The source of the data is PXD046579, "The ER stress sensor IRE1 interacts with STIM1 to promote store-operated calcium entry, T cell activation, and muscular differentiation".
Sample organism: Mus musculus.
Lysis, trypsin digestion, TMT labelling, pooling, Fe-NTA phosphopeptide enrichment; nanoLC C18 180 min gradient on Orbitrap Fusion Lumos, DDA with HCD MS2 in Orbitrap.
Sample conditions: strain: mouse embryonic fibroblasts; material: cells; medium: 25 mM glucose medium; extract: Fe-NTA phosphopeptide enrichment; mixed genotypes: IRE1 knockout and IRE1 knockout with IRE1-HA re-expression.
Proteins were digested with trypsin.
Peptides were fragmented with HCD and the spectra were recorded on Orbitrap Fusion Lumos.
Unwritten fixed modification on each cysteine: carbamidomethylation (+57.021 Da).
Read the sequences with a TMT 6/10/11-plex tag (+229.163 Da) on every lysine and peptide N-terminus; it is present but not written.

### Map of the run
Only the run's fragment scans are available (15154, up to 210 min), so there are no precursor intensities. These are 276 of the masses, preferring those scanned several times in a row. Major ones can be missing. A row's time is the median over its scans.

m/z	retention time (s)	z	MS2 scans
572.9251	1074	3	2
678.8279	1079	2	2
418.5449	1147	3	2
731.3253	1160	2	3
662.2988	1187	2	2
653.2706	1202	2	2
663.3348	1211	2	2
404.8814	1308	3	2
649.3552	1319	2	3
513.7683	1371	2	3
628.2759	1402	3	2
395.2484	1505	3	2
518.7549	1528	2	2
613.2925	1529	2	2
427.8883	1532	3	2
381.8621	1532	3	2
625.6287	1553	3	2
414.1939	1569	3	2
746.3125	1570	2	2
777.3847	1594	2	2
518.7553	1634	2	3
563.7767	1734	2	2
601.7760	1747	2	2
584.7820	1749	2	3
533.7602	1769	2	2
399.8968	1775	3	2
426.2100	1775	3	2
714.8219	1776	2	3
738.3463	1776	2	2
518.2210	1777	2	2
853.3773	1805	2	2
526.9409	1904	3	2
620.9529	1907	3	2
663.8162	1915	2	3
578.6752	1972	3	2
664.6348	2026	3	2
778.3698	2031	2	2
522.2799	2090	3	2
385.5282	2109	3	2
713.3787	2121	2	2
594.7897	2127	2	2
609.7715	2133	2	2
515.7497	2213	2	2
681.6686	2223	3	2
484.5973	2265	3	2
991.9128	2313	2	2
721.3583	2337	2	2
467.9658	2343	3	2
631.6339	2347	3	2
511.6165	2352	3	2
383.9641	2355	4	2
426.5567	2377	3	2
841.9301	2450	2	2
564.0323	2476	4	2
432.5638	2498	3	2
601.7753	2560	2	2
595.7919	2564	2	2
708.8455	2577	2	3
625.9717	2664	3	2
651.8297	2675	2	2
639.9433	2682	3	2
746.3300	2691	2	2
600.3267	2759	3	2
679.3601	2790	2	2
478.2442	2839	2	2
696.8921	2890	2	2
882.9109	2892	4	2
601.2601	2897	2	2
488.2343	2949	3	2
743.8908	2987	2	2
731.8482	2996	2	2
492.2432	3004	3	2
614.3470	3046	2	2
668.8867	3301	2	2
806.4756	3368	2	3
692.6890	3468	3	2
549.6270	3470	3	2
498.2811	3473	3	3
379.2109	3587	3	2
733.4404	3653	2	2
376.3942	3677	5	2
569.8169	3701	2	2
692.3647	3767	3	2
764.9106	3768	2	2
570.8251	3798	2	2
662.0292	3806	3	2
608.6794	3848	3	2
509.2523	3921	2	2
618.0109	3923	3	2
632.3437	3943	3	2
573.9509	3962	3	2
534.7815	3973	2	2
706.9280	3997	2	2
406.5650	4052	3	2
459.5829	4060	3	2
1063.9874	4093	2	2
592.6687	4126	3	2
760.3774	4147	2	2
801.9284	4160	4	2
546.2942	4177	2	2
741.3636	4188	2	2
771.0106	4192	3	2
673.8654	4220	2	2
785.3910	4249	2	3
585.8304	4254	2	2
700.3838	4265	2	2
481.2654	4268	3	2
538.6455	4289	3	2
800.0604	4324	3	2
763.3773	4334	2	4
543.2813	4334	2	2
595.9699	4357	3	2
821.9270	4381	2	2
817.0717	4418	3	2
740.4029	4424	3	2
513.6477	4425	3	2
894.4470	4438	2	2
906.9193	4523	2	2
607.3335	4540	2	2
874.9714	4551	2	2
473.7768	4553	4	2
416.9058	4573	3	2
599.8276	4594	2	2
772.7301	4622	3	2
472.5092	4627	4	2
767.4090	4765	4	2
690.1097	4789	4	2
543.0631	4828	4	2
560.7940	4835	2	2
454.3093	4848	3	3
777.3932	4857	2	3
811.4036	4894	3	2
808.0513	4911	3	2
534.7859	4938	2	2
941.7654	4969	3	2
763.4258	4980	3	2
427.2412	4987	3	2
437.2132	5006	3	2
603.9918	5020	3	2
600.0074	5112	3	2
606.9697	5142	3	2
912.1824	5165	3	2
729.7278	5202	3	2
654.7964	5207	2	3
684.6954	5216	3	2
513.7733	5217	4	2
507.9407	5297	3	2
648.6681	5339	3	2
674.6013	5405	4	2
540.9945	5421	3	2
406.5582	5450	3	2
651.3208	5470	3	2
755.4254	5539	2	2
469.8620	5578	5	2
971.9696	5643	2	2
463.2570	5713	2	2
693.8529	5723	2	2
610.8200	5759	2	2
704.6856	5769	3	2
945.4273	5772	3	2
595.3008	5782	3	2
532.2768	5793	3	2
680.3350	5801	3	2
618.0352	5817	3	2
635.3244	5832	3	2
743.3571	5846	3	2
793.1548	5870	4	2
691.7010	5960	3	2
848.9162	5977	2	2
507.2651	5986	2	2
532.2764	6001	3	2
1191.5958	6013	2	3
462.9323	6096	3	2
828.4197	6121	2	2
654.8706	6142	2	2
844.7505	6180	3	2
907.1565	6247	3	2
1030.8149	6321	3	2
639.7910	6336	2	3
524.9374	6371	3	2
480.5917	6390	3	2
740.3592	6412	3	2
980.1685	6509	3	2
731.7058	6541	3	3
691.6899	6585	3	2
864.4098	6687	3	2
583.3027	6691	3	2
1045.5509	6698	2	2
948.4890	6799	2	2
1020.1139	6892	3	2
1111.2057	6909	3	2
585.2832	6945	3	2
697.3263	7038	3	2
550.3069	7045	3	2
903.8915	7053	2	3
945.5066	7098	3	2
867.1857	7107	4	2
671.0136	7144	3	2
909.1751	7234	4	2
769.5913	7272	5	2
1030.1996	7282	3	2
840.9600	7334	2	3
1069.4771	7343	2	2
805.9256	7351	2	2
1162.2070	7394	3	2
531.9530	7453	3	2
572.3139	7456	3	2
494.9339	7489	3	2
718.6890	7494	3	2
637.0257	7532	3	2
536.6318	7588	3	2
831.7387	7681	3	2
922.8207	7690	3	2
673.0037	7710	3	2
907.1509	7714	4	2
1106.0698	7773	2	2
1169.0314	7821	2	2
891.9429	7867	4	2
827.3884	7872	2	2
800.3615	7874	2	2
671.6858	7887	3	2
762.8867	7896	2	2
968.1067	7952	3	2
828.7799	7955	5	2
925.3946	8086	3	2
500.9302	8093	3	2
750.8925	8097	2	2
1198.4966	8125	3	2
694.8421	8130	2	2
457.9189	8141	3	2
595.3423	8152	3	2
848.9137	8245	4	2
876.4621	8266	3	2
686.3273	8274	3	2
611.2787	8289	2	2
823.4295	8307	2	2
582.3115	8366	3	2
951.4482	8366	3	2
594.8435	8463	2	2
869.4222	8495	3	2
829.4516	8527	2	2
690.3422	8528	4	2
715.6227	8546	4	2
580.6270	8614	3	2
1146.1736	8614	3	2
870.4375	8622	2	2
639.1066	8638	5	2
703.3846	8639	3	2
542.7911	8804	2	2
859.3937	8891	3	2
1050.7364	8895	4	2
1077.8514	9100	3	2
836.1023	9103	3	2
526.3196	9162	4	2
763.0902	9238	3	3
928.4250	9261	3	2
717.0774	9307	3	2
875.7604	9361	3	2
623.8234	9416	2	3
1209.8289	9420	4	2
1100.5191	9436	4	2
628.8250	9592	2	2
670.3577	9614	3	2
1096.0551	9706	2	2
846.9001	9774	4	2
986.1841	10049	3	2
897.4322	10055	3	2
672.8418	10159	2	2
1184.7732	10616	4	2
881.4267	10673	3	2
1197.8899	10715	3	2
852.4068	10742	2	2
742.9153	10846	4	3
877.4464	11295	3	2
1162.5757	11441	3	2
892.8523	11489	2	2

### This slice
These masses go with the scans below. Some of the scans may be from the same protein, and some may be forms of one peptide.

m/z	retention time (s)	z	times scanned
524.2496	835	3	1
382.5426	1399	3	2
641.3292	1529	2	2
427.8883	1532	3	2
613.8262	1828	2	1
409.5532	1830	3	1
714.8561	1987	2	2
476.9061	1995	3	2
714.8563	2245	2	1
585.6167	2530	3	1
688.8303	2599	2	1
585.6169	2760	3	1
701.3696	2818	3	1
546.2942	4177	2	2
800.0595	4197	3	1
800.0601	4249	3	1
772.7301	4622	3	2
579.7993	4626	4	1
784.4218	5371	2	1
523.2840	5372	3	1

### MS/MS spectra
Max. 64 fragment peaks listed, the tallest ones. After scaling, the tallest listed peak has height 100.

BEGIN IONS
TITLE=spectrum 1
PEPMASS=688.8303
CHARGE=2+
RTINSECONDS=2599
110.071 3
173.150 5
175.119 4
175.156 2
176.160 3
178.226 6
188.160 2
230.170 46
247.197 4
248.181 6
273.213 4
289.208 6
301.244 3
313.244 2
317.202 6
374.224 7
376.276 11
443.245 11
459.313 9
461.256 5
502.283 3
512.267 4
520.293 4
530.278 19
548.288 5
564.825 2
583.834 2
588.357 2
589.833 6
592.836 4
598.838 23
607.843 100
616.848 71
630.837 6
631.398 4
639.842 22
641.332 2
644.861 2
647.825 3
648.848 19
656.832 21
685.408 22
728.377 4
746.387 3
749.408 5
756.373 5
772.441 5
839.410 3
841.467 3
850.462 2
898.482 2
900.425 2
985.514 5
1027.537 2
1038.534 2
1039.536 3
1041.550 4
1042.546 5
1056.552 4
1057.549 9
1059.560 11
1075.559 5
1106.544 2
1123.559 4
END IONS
Potential peptides:
1) SGSS[Phospho]PEM[Oxidation]K [secure, 98%]
From: Serine/arginine repetitive matrix protein 2 (Srrm2, Q8BTI8)
Annotated peaks: 230.170 tag ion | 289.208 a1 | 317.202 b1 | 374.224 b2 | 376.276 y1 | 443.245 b3-H2O | 459.313 y2-CH4SO | 461.256 b3 | 530.278 b4-H3PO4 | 588.357 y3-CH4SO | 639.842 prec-H3PO4^2 | 656.832 prec-CH4SO^2 | 685.408 y4-CH4SO | 749.408 y4 | 756.373 b6-H3PO4

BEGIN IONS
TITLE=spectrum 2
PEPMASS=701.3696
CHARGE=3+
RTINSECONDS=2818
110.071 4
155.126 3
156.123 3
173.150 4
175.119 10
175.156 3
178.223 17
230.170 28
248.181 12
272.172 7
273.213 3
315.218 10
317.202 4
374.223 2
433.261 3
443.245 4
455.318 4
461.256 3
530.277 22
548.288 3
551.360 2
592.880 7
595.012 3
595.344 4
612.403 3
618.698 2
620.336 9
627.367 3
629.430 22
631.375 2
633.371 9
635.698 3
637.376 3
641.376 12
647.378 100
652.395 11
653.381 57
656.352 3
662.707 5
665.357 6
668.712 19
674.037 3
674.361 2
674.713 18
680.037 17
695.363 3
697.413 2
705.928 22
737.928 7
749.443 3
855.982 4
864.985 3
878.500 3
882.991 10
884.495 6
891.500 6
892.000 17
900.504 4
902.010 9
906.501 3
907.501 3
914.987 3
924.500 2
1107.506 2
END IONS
Compared with scan 1, this peptide measures about 725.44 Da heavier. Recurring here: that scan's b1, b2 and b3.
Potential peptides:
1) SGSS[Phospho]PEM[Oxidation]KDKPR [probable, 95%]
From: Serine/arginine repetitive matrix protein 2 (Srrm2, Q8BTI8)
Annotated peaks: 175.119 y1 | 230.170 tag ion | 272.172 y2 | 315.218 y3^2 | 317.202 b1 | 374.223 b2 | 433.261 a3 | 443.245 b3-H2O | 461.256 b3 | 530.277 b4-H3PO4 | 551.360 y5^2 | 612.403 y3-NH3 | 629.430 y3 | 668.712 prec-H3PO4^3 | 680.037 prec-CH4SO^3 | 695.363 prec-H2O^3 | 705.928 y8-CH4SO^2 | 737.928 y8^2

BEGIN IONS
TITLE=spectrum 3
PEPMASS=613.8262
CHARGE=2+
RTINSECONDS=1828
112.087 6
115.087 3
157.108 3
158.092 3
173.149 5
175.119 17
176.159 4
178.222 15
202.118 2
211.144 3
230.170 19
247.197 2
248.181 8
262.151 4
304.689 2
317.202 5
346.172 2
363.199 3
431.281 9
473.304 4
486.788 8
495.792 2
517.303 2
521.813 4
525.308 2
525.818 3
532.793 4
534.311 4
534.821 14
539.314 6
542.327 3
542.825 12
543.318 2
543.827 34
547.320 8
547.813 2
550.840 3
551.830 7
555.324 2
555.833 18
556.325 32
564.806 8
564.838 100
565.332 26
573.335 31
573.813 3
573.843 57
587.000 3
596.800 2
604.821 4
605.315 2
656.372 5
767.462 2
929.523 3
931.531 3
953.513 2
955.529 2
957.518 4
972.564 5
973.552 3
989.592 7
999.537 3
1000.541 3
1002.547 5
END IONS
Potential peptides:
1) SRT[Phospho]PLTSR [secure, 99%]
From: Serine/arginine repetitive matrix protein 2 (Srrm2, Q8BTI8)
Annotated peaks: 112.087 imm. R-NH3 | 157.108 y1-H2O | 158.092 y1-NH3 | 175.119 y1 | 230.170 tag ion | 262.151 y2 | 317.202 b1 | 346.172 y3-NH3 | 363.199 y3 | 473.304 b2 | 555.324 y5-H2O | 564.838 prec-H3PO4^2 | 573.335 y5 | 604.821 prec-H2O^2 | 605.315 prec-NH3^2 | 656.372 y6-H3PO4

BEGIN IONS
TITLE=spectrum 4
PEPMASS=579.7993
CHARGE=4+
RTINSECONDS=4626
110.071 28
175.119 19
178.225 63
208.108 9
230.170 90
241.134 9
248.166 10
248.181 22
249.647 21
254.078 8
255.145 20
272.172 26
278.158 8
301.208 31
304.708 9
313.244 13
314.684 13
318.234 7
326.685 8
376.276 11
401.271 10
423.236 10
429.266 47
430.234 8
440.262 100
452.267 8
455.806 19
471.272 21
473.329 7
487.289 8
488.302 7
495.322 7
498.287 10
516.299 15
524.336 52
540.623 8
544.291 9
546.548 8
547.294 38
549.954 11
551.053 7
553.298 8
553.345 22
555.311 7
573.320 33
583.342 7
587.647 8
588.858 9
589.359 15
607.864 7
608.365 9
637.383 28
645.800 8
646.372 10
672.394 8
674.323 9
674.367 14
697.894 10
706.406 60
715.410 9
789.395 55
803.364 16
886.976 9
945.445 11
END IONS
Potential peptides:
1) AQSGTDSS[Phospho]PEHKIPAPR [probable, 85%]
2) AQSGTDS[Phospho]SPEHKIPAPR [outside chance, 15%]
The site of the modification is ambiguous.
From: Serine/arginine repetitive matrix protein 2 (Srrm2, Q8BTI8)
Annotated peaks, taking the likeliest candidate: 110.071 imm. H | 175.119 y1 | 230.170 tag ion | 255.145 y2-NH3 | 272.172 y2 | 301.208 b1 | 401.271 a2 | 423.236 y4-NH3 | 429.266 b2 | 440.262 y4 | 455.806 y6^2 | 488.302 a3 | 495.322 int HK | 498.287 b3-H2O | 516.299 b3 | 524.336 y7^2 | 553.345 y5 | 555.311 prec-H3PO4^4 | 573.320 b4 | 588.858 y8^2 | 637.383 y9^2 | 646.372 a5 | 674.367 b5 | 715.410 y11-H3PO4^2 | 789.395 b6 | 945.445 b8-H3PO4

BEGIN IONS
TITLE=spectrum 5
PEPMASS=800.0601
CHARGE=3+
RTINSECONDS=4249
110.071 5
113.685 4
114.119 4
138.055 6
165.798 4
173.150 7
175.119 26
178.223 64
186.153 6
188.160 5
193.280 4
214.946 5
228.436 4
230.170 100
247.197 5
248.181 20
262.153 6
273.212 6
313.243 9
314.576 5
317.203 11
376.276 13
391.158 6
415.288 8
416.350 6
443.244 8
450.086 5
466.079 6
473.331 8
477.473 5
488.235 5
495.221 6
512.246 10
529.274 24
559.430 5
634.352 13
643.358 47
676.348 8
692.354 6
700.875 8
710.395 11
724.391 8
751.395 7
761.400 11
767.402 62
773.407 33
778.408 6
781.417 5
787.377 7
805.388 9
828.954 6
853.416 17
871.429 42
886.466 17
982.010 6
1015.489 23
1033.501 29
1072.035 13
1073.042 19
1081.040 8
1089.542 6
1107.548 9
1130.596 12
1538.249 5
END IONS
Potential peptides:
1) SGSSQELDGKPSAS[Phospho]PQER [favoured, 80%]
2) SGSSQELDGKPS[Phospho]ASPQER [outside chance, 5%]
The site of the modification is ambiguous.
From: Serine/arginine repetitive matrix protein 2 (Srrm2, Q8BTI8)
Annotated peaks, taking the likeliest candidate: 175.119 y1 | 230.170 tag ion | 317.203 b1 | 443.244 b3-H2O | 512.246 y4-NH3 | 529.274 y4 | 634.352 y10-H3PO4^2 | 676.348 b5 | 724.391 b10^2 | 767.402 prec-H3PO4^3 | 787.377 b6-H2O | 805.388 b6 | 853.416 y8-H3PO4 | 886.466 b14-H3PO4^2 | 1015.489 b8-H2O | 1033.501 b8

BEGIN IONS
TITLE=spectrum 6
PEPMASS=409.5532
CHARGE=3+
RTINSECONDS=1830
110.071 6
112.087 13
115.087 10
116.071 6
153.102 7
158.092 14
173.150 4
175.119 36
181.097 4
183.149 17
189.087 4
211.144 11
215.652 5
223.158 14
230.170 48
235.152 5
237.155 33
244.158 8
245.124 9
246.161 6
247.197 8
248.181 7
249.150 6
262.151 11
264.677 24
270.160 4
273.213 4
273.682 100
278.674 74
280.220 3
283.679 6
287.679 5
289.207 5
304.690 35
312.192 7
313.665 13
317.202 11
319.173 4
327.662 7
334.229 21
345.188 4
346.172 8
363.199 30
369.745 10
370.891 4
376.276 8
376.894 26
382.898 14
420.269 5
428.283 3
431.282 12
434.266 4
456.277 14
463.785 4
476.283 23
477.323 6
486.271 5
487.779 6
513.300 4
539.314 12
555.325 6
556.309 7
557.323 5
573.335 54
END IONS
The same neutral mass as scan 3, in a different charge state and at about the same time. The peaks in common include scan 3's b1, y1, y2, y3 and y5.
Potential peptides:
1) SRT[Phospho]PLTSR [secure, 99%]
From: Serine/arginine repetitive matrix protein 2 (Srrm2, Q8BTI8)
Annotated peaks: 112.087 imm. R-NH3 | 158.092 y1-NH3 | 175.119 y1 | 183.149 int PL-CO | 189.087 int TS | 211.144 int PL | 230.170 tag ion | 237.155 b2^2 | 245.124 y2-NH3 | 262.151 y2 | 278.674 b3-H3PO4^2 | 289.207 a1 | 312.192 int PLT | 317.202 b1 | 327.662 b3^2 | 345.188 y3-H2O | 346.172 y3-NH3 | 363.199 y3 | 376.894 prec-H3PO4^3 | 434.266 b6-H3PO4^2 | 456.277 b2-NH3 | 476.283 y4 | 555.325 y5-H2O | 556.309 y5-NH3 | 573.335 y5

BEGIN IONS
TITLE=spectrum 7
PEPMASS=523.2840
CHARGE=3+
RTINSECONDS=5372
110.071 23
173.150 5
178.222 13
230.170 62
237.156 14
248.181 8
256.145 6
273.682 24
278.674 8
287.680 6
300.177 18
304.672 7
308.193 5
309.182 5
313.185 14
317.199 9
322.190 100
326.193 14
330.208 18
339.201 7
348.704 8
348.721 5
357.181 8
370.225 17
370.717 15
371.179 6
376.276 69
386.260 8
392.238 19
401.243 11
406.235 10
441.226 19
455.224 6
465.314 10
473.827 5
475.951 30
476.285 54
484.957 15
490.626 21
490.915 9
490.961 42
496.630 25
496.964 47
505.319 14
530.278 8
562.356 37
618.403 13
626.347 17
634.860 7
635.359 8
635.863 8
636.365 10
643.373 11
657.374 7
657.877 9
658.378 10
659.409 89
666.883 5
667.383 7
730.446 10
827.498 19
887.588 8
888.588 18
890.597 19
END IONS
Potential peptides:
1) SRTS[Phospho]PAPWK [favoured, 80%]
2) SRT[Phospho]SPAPWK [outside chance, 20%]
The site of the modification is ambiguous.
From: Serine/arginine repetitive matrix protein 2 (Srrm2, Q8BTI8)
Annotated peaks, taking the likeliest candidate: 230.170 tag ion | 237.156 b2^2 | 278.674 b3-H2O^2 | 287.680 b3^2 | 317.199 b1 | 322.190 b4-H3PO4^2 | 330.208 y3^2 | 370.717 b5-H3PO4^2 | 371.179 b4^2 | 376.276 y1 | 406.235 b6-H3PO4^2 | 455.224 b6^2 | 490.626 prec-H3PO4^3 | 562.356 y2 | 643.373 b4-H3PO4 | 659.409 y3 | 730.446 y4 | 827.498 y5

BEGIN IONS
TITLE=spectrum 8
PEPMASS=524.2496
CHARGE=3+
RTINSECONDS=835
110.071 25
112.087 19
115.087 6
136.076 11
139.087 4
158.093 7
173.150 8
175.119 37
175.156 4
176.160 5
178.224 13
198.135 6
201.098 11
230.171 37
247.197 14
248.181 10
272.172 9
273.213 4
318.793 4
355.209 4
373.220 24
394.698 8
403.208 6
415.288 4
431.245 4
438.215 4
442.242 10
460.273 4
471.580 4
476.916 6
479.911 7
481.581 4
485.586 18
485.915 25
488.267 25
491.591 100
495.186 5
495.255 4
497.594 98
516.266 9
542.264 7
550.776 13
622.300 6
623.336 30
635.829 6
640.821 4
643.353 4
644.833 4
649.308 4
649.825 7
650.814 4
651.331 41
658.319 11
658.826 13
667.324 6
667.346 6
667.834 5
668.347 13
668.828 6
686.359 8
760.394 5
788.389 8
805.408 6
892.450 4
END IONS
Potential peptides:
1) GGSGYHSRS[Phospho]PTR [secure, 99%]
From: Serine/arginine repetitive matrix protein 2 (Srrm2, Q8BTI8)
Annotated peaks: 110.071 imm. H | 112.087 imm. R-NH3 | 136.076 imm. Y | 158.093 y1-NH3 | 175.119 y1 | 230.171 tag ion | 355.209 y3-H2O | 373.220 y3 | 394.698 b6^2 | 431.245 b3 | 438.215 b7^2 | 442.242 y4-H3PO4 | 460.273 a4 | 488.267 b4 | 491.591 prec-H3PO4^3 | 516.266 b8^2 | 550.776 b9-H3PO4^2 | 623.336 a5 | 649.825 b11-H3PO4^2 | 651.331 b5 | 760.394 a6 | 788.389 b6

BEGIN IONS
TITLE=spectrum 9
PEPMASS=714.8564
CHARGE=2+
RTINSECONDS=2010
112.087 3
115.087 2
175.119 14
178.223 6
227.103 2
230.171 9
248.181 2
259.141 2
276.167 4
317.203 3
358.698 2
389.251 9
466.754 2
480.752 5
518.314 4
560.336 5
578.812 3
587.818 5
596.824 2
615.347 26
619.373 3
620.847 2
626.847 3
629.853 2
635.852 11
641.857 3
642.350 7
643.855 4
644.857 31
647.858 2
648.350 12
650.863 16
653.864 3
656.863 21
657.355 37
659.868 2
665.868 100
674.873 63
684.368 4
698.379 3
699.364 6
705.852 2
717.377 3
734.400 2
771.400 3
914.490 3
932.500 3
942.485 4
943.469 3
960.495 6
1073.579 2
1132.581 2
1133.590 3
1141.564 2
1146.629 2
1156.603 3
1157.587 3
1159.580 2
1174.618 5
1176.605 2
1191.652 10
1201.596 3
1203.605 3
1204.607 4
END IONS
Potential peptides:
1) SSRSS[Phospho]PELTR [favoured, 80%]
2) SSRSSPELT[Phospho]R [outside chance, 15%]
The site of the modification is ambiguous.
From: Serine/arginine repetitive matrix protein 2 (Srrm2, Q8BTI8)
Annotated peaks, taking the likeliest candidate: 112.087 imm. R-NH3 | 175.119 y1 | 230.171 tag ion | 259.141 y2-NH3 | 276.167 y2 | 317.203 b1 | 358.698 b5-H3PO4^2 | 389.251 y3 | 560.336 b3 | 578.812 b9-H3PO4^2 | 615.347 y5 | 665.868 prec-H3PO4^2 | 684.368 y6-H3PO4 | 705.852 prec-H2O^2 | 771.400 y7-H3PO4 | 942.485 b7-H3PO4

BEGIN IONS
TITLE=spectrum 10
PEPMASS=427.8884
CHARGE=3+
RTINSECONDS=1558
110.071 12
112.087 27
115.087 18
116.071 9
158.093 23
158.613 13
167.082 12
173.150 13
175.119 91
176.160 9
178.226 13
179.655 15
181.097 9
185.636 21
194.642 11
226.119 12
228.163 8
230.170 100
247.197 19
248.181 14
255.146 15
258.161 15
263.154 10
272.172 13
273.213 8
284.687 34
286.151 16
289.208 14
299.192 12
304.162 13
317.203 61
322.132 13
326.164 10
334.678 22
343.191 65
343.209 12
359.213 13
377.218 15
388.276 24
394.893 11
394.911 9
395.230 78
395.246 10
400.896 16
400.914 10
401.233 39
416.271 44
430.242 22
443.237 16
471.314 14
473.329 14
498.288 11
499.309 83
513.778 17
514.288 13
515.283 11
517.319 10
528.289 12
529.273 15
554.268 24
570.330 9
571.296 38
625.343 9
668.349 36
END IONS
Potential peptides:
1) SVT[Phospho]PQRER [secure, 98%]
From: Serine/arginine repetitive matrix protein 2 (Srrm2, Q8BTI8)
Annotated peaks: 112.087 imm. R-NH3 | 158.093 y1-NH3 | 175.119 y1 | 226.119 int PQ | 230.170 tag ion | 286.151 y2-H2O | 289.208 a1 | 304.162 y2 | 317.203 b1 | 334.678 y5-NH3^2 | 343.191 y5^2 | 388.276 a2 | 395.230 prec-H3PO4^3 | 416.271 b2 | 443.237 y3-NH3 | 499.309 b3-H3PO4 | 554.268 b7^2 | 571.296 y4-NH3 | 668.349 y5-NH3

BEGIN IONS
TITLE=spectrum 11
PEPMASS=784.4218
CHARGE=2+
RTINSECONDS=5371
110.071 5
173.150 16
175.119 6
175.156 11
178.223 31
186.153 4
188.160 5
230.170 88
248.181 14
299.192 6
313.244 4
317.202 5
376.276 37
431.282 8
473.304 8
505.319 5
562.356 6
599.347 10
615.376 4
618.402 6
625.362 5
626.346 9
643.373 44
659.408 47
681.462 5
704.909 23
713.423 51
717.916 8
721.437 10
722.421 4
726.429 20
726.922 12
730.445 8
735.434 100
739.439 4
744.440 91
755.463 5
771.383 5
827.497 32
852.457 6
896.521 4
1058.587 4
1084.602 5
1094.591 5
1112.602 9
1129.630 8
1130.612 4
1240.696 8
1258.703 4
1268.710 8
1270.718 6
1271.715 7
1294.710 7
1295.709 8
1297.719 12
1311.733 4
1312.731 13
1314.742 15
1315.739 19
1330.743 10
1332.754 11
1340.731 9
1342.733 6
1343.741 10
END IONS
Potential peptides:
1) SRTS[Phospho]PAPWK [probable, 85%]
2) SRT[Phospho]SPAPWK [outside chance, 15%]
The site of the modification is ambiguous.
From: Serine/arginine repetitive matrix protein 2 (Srrm2, Q8BTI8)
Annotated peaks, taking the likeliest candidate: 230.170 tag ion | 317.202 b1 | 376.276 y1 | 473.304 b2 | 562.356 y2 | 643.373 b4-H3PO4 | 659.408 y3 | 713.423 y4-NH3 | 730.445 y4 | 735.434 prec-H3PO4^2 | 827.497 y5 | 896.521 y6-H3PO4 | 1094.591 b8-H3PO4

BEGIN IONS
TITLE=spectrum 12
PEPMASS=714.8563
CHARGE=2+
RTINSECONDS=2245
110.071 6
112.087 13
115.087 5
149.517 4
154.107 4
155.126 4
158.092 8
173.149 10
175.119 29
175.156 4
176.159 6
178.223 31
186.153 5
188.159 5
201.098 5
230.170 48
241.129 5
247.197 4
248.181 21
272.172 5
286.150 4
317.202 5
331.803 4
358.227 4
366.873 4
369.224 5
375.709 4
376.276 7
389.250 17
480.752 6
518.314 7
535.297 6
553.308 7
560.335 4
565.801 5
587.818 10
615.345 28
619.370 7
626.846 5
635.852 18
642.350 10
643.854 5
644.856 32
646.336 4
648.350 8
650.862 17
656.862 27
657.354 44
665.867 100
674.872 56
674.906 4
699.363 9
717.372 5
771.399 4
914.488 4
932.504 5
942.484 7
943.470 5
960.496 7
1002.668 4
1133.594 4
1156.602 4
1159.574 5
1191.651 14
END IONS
Potential peptides:
1) SSRSS[Phospho]PELTR [favoured, 65%]
2) SSRS[Phospho]SPELTR [outside chance, 25%]
3) SSRSSPELT[Phospho]R [outside chance, 10%]
The site of the modification is ambiguous.
From: Serine/arginine repetitive matrix protein 2 (Srrm2, Q8BTI8)
Annotated peaks, taking the likeliest candidate: 112.087 imm. R-NH3 | 158.092 y1-NH3 | 175.119 y1 | 230.170 tag ion | 317.202 b1 | 389.250 y3 | 560.335 b3 | 615.345 y5 | 665.867 prec-H3PO4^2 | 771.399 y7-H3PO4 | 942.484 b7-H3PO4

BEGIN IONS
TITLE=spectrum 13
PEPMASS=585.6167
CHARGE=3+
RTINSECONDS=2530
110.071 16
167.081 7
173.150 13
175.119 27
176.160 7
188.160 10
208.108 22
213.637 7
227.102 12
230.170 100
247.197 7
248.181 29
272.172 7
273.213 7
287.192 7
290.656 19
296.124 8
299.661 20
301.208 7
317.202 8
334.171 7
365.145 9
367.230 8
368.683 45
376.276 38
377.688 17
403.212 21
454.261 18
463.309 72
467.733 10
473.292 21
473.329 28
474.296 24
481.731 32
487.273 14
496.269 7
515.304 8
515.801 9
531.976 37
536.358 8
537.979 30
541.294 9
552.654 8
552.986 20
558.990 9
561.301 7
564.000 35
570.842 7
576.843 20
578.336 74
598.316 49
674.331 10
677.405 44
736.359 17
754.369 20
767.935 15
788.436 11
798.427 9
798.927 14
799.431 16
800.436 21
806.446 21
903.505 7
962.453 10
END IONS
Potential peptides:
1) SHSGS[Phospho]SPEVDSK [favoured, 65%]
2) SHSGSS[Phospho]PEVDSK [outside chance, 35%]
The site of the modification is ambiguous.
From: Serine/arginine repetitive matrix protein 2 (Srrm2, Q8BTI8)
Annotated peaks, taking the likeliest candidate: 110.071 imm. H | 230.170 tag ion | 290.656 b4-H2O^2 | 299.661 b4^2 | 317.202 b1 | 334.171 b5-H3PO4^2 | 376.276 y1 | 377.688 b6-H3PO4^2 | 454.261 b2 | 463.309 y2 | 541.294 b3 | 578.336 y3 | 598.316 b4 | 677.405 y4 | 754.369 b6-H3PO4 | 788.436 y5-H2O | 806.446 y5 | 903.505 y6

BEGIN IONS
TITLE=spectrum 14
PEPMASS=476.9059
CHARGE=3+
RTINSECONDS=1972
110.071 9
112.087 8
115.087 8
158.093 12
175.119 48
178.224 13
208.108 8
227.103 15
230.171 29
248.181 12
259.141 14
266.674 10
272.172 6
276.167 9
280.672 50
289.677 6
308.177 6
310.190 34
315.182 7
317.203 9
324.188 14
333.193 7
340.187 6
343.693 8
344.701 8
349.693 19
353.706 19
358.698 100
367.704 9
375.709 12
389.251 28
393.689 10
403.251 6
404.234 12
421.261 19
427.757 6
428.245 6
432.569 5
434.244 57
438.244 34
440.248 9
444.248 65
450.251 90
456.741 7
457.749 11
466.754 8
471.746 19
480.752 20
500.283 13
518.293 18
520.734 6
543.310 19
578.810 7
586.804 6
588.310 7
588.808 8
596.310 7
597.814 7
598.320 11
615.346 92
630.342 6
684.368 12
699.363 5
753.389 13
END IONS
Potential peptides:
1) SSRSS[Phospho]PELTR [probable, 95%]
From: Serine/arginine repetitive matrix protein 2 (Srrm2, Q8BTI8)
Annotated peaks: 112.087 imm. R-NH3 | 158.093 y1-NH3 | 175.119 y1 | 227.103 int PE | 230.171 tag ion | 259.141 y2-NH3 | 276.167 y2 | 280.672 b3^2 | 308.177 y5^2 | 315.182 b4-H2O^2 | 317.203 b1 | 324.188 b4^2 | 340.187 int PEL | 358.698 b5-H3PO4^2 | 389.251 y3 | 404.234 b2 | 444.248 prec-H3PO4^3 | 471.746 b7-H3PO4^2 | 500.283 y4-H2O | 518.293 y4 | 520.734 b7^2 | 543.310 b3-NH3 | 578.810 b9-H3PO4^2 | 598.320 y5-NH3 | 615.346 y5 | 630.342 b4-NH3 | 684.368 y6-H3PO4

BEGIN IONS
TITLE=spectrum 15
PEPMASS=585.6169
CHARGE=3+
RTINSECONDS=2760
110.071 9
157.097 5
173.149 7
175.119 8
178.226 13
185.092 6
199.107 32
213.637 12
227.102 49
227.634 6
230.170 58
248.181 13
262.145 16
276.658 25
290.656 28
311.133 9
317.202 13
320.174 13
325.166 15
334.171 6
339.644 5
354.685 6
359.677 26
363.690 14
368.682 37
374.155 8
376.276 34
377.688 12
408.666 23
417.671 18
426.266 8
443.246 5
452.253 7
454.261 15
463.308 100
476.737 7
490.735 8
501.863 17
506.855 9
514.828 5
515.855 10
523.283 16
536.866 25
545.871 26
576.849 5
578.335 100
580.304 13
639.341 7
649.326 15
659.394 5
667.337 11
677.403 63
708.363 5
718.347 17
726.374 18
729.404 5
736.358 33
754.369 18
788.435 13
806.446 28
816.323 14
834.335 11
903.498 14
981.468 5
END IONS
Potential peptides:
1) SHS[Phospho]GSSPEVDSK [secure, 99%]
From: Serine/arginine repetitive matrix protein 2 (Srrm2, Q8BTI8)
Annotated peaks: 110.071 imm. H | 157.097 int SP-CO | 185.092 int SP | 199.107 int PE-CO | 227.102 int PE | 227.634 b2^2 | 230.170 tag ion | 262.145 b3-H3PO4^2 | 290.656 b4-H3PO4^2 | 311.133 b3^2 | 317.202 b1 | 334.171 b5-H3PO4^2 | 339.644 b4^2 | 374.155 b5-H2O^2 | 376.276 y1 | 377.688 b6-H3PO4^2 | 417.671 b6-H2O^2 | 426.266 a2 | 443.246 y6-H2O^2 | 452.253 y6^2 | 454.261 b2 | 463.308 y2 | 490.735 b8-H3PO4^2 | 523.283 b3-H3PO4 | 578.335 y3 | 580.304 b4-H3PO4 | 659.394 y4-H2O | 667.337 b5-H3PO4 | 677.403 y4 | 754.369 b6-H3PO4 | 788.435 y5-H2O | 806.446 y5 | 834.335 b6-H2O | 903.498 y6

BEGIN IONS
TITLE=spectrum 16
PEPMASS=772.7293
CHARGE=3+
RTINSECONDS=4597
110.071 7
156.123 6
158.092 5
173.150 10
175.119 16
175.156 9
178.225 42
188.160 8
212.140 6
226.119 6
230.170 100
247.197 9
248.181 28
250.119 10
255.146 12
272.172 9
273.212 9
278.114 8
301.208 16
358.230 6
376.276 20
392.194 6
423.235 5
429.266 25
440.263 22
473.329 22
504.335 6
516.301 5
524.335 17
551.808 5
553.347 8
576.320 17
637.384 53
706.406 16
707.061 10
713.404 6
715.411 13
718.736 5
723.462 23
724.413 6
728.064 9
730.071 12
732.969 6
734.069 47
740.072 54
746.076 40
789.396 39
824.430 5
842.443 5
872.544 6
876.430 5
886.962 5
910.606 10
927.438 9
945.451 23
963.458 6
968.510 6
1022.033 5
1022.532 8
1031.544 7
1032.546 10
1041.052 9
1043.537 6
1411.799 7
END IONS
Same neutral mass as scan 4, in a different charge state and at about the same time. The peaks in common include scan 4's b3, b6, y1, y2, y4, y5, y7^2 and y9^2.
Potential peptides:
1) AQSGTDSS[Phospho]PEHKIPAPR [secure, 98%]
From: Serine/arginine repetitive matrix protein 2 (Srrm2, Q8BTI8)
Annotated peaks: 110.071 imm. H | 158.092 y1-NH3 | 175.119 y1 | 230.170 tag ion | 255.146 y2-NH3 | 272.172 y2 | 273.212 a1 | 301.208 b1 | 423.235 y4-NH3 | 429.266 b2 | 440.263 y4 | 516.301 b3 | 524.335 y7^2 | 553.347 y5 | 637.384 y9^2 | 715.411 y11-H3PO4^2 | 740.072 prec-H3PO4^3 | 789.396 b6 | 876.430 b7 | 910.606 y6 | 945.451 b8-H3PO4

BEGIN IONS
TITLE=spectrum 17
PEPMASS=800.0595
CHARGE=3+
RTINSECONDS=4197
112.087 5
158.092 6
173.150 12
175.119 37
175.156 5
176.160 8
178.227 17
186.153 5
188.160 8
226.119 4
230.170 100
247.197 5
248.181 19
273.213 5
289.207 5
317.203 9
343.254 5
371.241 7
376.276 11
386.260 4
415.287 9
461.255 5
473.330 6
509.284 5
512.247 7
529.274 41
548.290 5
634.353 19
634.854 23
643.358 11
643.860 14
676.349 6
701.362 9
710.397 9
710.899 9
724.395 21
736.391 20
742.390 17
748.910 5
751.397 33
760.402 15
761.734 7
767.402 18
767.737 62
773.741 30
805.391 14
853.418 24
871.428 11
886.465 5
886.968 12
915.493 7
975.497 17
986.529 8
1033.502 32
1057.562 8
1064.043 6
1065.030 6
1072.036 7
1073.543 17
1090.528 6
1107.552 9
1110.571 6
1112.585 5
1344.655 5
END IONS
Potential peptides:
1) SGSSQELDGKPSAS[Phospho]PQER [probable, 90%]
2) SGSSQELDGKPS[Phospho]ASPQER [outside chance, 10%]
The site of the modification is ambiguous.
From: Serine/arginine repetitive matrix protein 2 (Srrm2, Q8BTI8)
Annotated peaks, taking the likeliest candidate: 112.087 imm. R-NH3 | 158.092 y1-NH3 | 175.119 y1 | 230.170 tag ion | 289.207 a1 | 317.203 b1 | 461.255 b3 | 512.247 y4-NH3 | 529.274 y4 | 548.290 b4 | 634.353 y10-H3PO4^2 | 634.854 y10-H3PO4^2 iso1 | 676.349 b5 | 724.395 b10^2 | 767.402 prec-H3PO4^3 | 805.391 b6 | 853.418 y8-H3PO4 | 886.465 b14-H3PO4^2 | 1033.502 b8 | 1090.528 b9

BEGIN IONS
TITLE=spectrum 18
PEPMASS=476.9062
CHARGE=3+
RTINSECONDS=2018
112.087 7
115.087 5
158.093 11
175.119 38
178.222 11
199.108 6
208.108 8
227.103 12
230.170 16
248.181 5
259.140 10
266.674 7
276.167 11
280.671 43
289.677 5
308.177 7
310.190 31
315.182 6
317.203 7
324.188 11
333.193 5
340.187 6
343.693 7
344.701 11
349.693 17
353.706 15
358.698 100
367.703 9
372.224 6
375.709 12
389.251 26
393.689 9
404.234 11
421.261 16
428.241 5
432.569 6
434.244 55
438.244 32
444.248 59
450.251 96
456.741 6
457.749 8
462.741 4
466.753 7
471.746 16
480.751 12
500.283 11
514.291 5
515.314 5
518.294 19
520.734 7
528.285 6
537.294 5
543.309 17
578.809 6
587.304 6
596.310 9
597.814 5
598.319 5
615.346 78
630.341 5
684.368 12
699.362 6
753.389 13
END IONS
Same precursor as scan 14. The peaks in common include scan 14's b4^2, b7^2, y1, y2, y3, y4, y5 and y5^2.
Potential peptides:
1) SSRSS[Phospho]PELTR [probable, 95%]
From: Serine/arginine repetitive matrix protein 2 (Srrm2, Q8BTI8)
Annotated peaks: 112.087 imm. R-NH3 | 158.093 y1-NH3 | 175.119 y1 | 199.108 int PE-CO | 227.103 int PE | 230.170 tag ion | 259.140 y2-NH3 | 276.167 y2 | 280.671 b3^2 | 308.177 y5^2 | 315.182 b4-H2O^2 | 317.203 b1 | 324.188 b4^2 | 340.187 int PEL | 358.698 b5-H3PO4^2 | 372.224 y3-NH3 | 389.251 y3 | 404.234 b2 | 444.248 prec-H3PO4^3 | 471.746 b7-H3PO4^2 | 500.283 y4-H2O | 518.294 y4 | 520.734 b7^2 | 528.285 b8-H3PO4^2 | 543.309 b3-NH3 | 578.809 b9-H3PO4^2 | 598.319 y5-NH3 | 615.346 y5 | 630.341 b4-NH3 | 684.368 y6-H3PO4

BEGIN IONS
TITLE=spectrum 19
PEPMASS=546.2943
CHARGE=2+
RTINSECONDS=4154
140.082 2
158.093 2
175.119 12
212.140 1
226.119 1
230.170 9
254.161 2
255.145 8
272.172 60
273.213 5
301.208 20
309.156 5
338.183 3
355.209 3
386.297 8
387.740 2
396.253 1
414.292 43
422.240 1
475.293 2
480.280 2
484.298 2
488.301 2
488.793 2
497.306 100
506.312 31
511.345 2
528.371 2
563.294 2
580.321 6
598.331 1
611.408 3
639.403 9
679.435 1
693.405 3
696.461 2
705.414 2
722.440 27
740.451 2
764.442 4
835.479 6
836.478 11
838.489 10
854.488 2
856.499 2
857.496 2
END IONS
Potential peptides:
1) ALPQT[Phospho]PR [secure, 99%]
From: Serine/arginine repetitive matrix protein 2 (Srrm2, Q8BTI8)
Annotated peaks: 158.093 y1-NH3 | 175.119 y1 | 226.119 int PQ | 230.170 tag ion | 254.161 y2-H2O | 255.145 y2-NH3 | 272.172 y2 | 273.213 a1 | 301.208 b1 | 355.209 y3-H3PO4 | 386.297 a2 | 414.292 b2 | 497.306 prec-H3PO4^2 | 511.345 b3 | 580.321 y5-H3PO4 | 611.408 a4 | 639.403 b4 | 693.405 y6-H3PO4 | 722.440 b5-H3PO4

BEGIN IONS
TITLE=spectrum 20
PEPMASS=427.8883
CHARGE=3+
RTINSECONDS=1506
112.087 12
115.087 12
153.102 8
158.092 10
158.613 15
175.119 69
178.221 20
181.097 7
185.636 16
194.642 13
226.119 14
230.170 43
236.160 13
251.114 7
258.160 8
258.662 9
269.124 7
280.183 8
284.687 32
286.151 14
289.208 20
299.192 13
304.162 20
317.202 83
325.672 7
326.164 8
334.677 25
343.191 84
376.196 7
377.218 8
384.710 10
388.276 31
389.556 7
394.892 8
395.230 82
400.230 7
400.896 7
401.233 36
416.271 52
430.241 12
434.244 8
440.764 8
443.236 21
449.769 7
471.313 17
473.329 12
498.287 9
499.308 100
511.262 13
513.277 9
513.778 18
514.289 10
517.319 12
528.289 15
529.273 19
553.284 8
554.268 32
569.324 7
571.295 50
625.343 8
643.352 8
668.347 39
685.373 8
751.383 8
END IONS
Same precursor as scan 10. Shared peaks include that scan's b1, b2, b7^2, y1, y2 and y5^2.
Potential peptides:
1) SVT[Phospho]PQRER [secure, 99%]
From: Serine/arginine repetitive matrix protein 2 (Srrm2, Q8BTI8)
Annotated peaks: 112.087 imm. R-NH3 | 158.092 y1-NH3 | 175.119 y1 | 226.119 int PQ | 230.170 tag ion | 286.151 y2-H2O | 289.208 a1 | 304.162 y2 | 317.202 b1 | 334.677 y5-NH3^2 | 343.191 y5^2 | 384.710 y6-H3PO4^2 | 388.276 a2 | 395.230 prec-H3PO4^3 | 416.271 b2 | 434.244 y7-H3PO4^2 | 440.764 b6-H3PO4^2 | 443.236 y3-NH3 | 499.308 b3-H3PO4 | 511.262 int PQRE | 554.268 b7^2 | 571.295 y4-NH3 | 668.347 y5-NH3 | 685.373 y5

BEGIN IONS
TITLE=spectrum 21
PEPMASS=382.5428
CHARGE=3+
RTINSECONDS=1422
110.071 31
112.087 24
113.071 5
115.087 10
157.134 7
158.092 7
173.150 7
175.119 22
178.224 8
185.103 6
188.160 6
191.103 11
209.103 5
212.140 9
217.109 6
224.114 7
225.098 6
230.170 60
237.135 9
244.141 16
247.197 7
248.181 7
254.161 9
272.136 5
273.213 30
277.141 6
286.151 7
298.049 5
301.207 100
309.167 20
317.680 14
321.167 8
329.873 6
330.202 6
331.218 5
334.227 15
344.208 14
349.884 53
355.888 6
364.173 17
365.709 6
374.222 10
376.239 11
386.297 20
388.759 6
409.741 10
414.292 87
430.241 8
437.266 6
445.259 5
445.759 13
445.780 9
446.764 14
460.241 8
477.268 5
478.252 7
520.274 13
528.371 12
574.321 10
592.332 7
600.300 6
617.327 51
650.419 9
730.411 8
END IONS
Potential peptides:
1) ALPRHS[Phospho]R [probable, 85%]
From: Serine/arginine repetitive matrix protein 2 (Srrm2, Q8BTI8)
Annotated peaks: 110.071 imm. H | 112.087 imm. R-NH3 | 158.092 y1-NH3 | 175.119 y1 | 191.103 y3-H3PO4^2 | 230.170 tag ion | 244.141 y2-H3PO4 | 254.161 int PR | 273.213 a1 | 301.207 b1 | 317.680 y5-H3PO4^2 | 334.227 b4^2 | 349.884 prec-H3PO4^3 | 374.222 y6-H3PO4^2 | 386.297 a2 | 414.292 b2 | 437.266 b6-H3PO4^2 | 650.419 b4-NH3

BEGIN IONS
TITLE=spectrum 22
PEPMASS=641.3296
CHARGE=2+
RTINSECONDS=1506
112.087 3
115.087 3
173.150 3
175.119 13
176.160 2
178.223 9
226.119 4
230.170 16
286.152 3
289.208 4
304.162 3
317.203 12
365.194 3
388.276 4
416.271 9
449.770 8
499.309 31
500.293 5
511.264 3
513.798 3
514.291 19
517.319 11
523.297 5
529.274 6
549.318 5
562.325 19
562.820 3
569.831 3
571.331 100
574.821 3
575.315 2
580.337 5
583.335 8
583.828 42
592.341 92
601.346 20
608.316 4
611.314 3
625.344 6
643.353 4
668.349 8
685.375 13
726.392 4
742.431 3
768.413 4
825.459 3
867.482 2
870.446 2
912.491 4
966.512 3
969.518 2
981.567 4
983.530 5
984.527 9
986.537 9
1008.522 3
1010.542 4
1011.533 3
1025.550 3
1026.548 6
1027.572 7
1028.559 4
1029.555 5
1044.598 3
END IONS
The same neutral mass as scan 10, at another charge. Shared peaks include scan 10's b1, b2, y1 and y2.
Potential peptides:
1) SVT[Phospho]PQRER [secure, 99%]
From: Serine/arginine repetitive matrix protein 2 (Srrm2, Q8BTI8)
Annotated peaks: 112.087 imm. R-NH3 | 175.119 y1 | 230.170 tag ion | 286.152 y2-H2O | 289.208 a1 | 304.162 y2 | 317.203 b1 | 388.276 a2 | 416.271 b2 | 499.309 b3-H3PO4 | 511.264 int PQRE | 592.341 prec-H3PO4^2 | 668.349 y5-NH3 | 685.375 y5 | 768.413 y6-H3PO4 | 867.482 y7-H3PO4

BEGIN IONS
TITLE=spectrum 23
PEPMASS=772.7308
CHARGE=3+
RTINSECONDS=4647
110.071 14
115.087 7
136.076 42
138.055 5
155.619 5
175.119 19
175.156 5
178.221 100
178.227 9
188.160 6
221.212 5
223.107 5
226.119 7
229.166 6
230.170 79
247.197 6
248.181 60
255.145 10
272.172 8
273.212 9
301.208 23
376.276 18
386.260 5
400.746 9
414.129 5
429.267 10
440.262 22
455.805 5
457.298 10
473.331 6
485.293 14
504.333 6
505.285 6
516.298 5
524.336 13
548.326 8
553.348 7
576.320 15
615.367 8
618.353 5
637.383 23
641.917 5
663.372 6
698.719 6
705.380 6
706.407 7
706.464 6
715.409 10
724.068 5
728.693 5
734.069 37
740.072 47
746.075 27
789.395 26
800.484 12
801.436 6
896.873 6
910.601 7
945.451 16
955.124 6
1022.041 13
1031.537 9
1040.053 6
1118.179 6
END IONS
Same neutral mass as scan 4, in a different charge state and at about the same time. Shared peaks include scan 4's b6, y1, y2, y4, y5, y6^2, y7^2 and y9^2.
Potential peptides:
1) AQSGTDSS[Phospho]PEHKIPAPR [uncertain, 60%]
2) AQSGTDS[Phospho]SPEHKIPAPR [uncertain, 40%]
The site of the modification is ambiguous.
From: Serine/arginine repetitive matrix protein 2 (Srrm2, Q8BTI8)
Annotated peaks, taking the likeliest candidate: 110.071 imm. H | 175.119 y1 | 230.170 tag ion | 255.145 y2-NH3 | 272.172 y2 | 273.212 a1 | 301.208 b1 | 429.267 b2 | 440.262 y4 | 455.805 y6^2 | 516.298 b3 | 524.336 y7^2 | 553.348 y5 | 637.383 y9^2 | 715.409 y11-H3PO4^2 | 740.072 prec-H3PO4^3 | 789.395 b6 | 910.601 y6 | 945.451 b8-H3PO4

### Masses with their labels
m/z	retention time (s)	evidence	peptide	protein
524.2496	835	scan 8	GGSGYHSRS[Phospho]PTR	Srrm2
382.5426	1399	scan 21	ALPRHS[Phospho]R	Srrm2
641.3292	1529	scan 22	SVT[Phospho]PQRER	Srrm2
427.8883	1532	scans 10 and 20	SVT[Phospho]PQRER	Srrm2
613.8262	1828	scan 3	SRT[Phospho]PLTSR	Srrm2
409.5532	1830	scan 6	SRT[Phospho]PLTSR	Srrm2
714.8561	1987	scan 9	SSRSS[Phospho]PELTR (site uncertain)	Srrm2
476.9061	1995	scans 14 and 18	SSRSS[Phospho]PELTR	Srrm2
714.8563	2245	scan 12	SSRSS[Phospho]PELTR (site uncertain)	Srrm2
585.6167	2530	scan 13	SHSGS[Phospho]SPEVDSK (site uncertain)	Srrm2
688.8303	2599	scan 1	SGSS[Phospho]PEM[Oxidation]K	Srrm2
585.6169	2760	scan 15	SHS[Phospho]GSSPEVDSK	Srrm2
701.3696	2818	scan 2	SGSS[Phospho]PEM[Oxidation]KDKPR	Srrm2
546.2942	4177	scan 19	ALPQT[Phospho]PR	Srrm2
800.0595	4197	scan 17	SGSSQELDGKPSAS[Phospho]PQER (site uncertain)	Srrm2
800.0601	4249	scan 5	SGSSQELDGKPSAS[Phospho]PQER (site uncertain)	Srrm2
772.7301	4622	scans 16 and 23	AQSGTDSS[Phospho]PEHKIPAPR	Srrm2
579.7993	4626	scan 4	AQSGTDSS[Phospho]PEHKIPAPR (site uncertain)	Srrm2
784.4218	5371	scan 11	SRTS[Phospho]PAPWK (site uncertain)	Srrm2
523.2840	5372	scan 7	SRTS[Phospho]PAPWK (site uncertain)	Srrm2

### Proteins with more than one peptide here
- Scans 1, 2, 3, 4, 5, 6, 7, 8, 9, 10, 11, 12, 13, 14, 15, 16, 17, 18, 19, 20, 21, 22 and 23: 12 peptides of Serine/arginine repetitive matrix protein 2 (Srrm2, Q8BTI8). These scans cover residues 1444-1450, 1465-1472, 1495-1512, 1533-1544, 1554-1565, 1570-1593, 1646-1655, 1772-1783, 1798-1805 and 1810-1818 of its 2703 residues.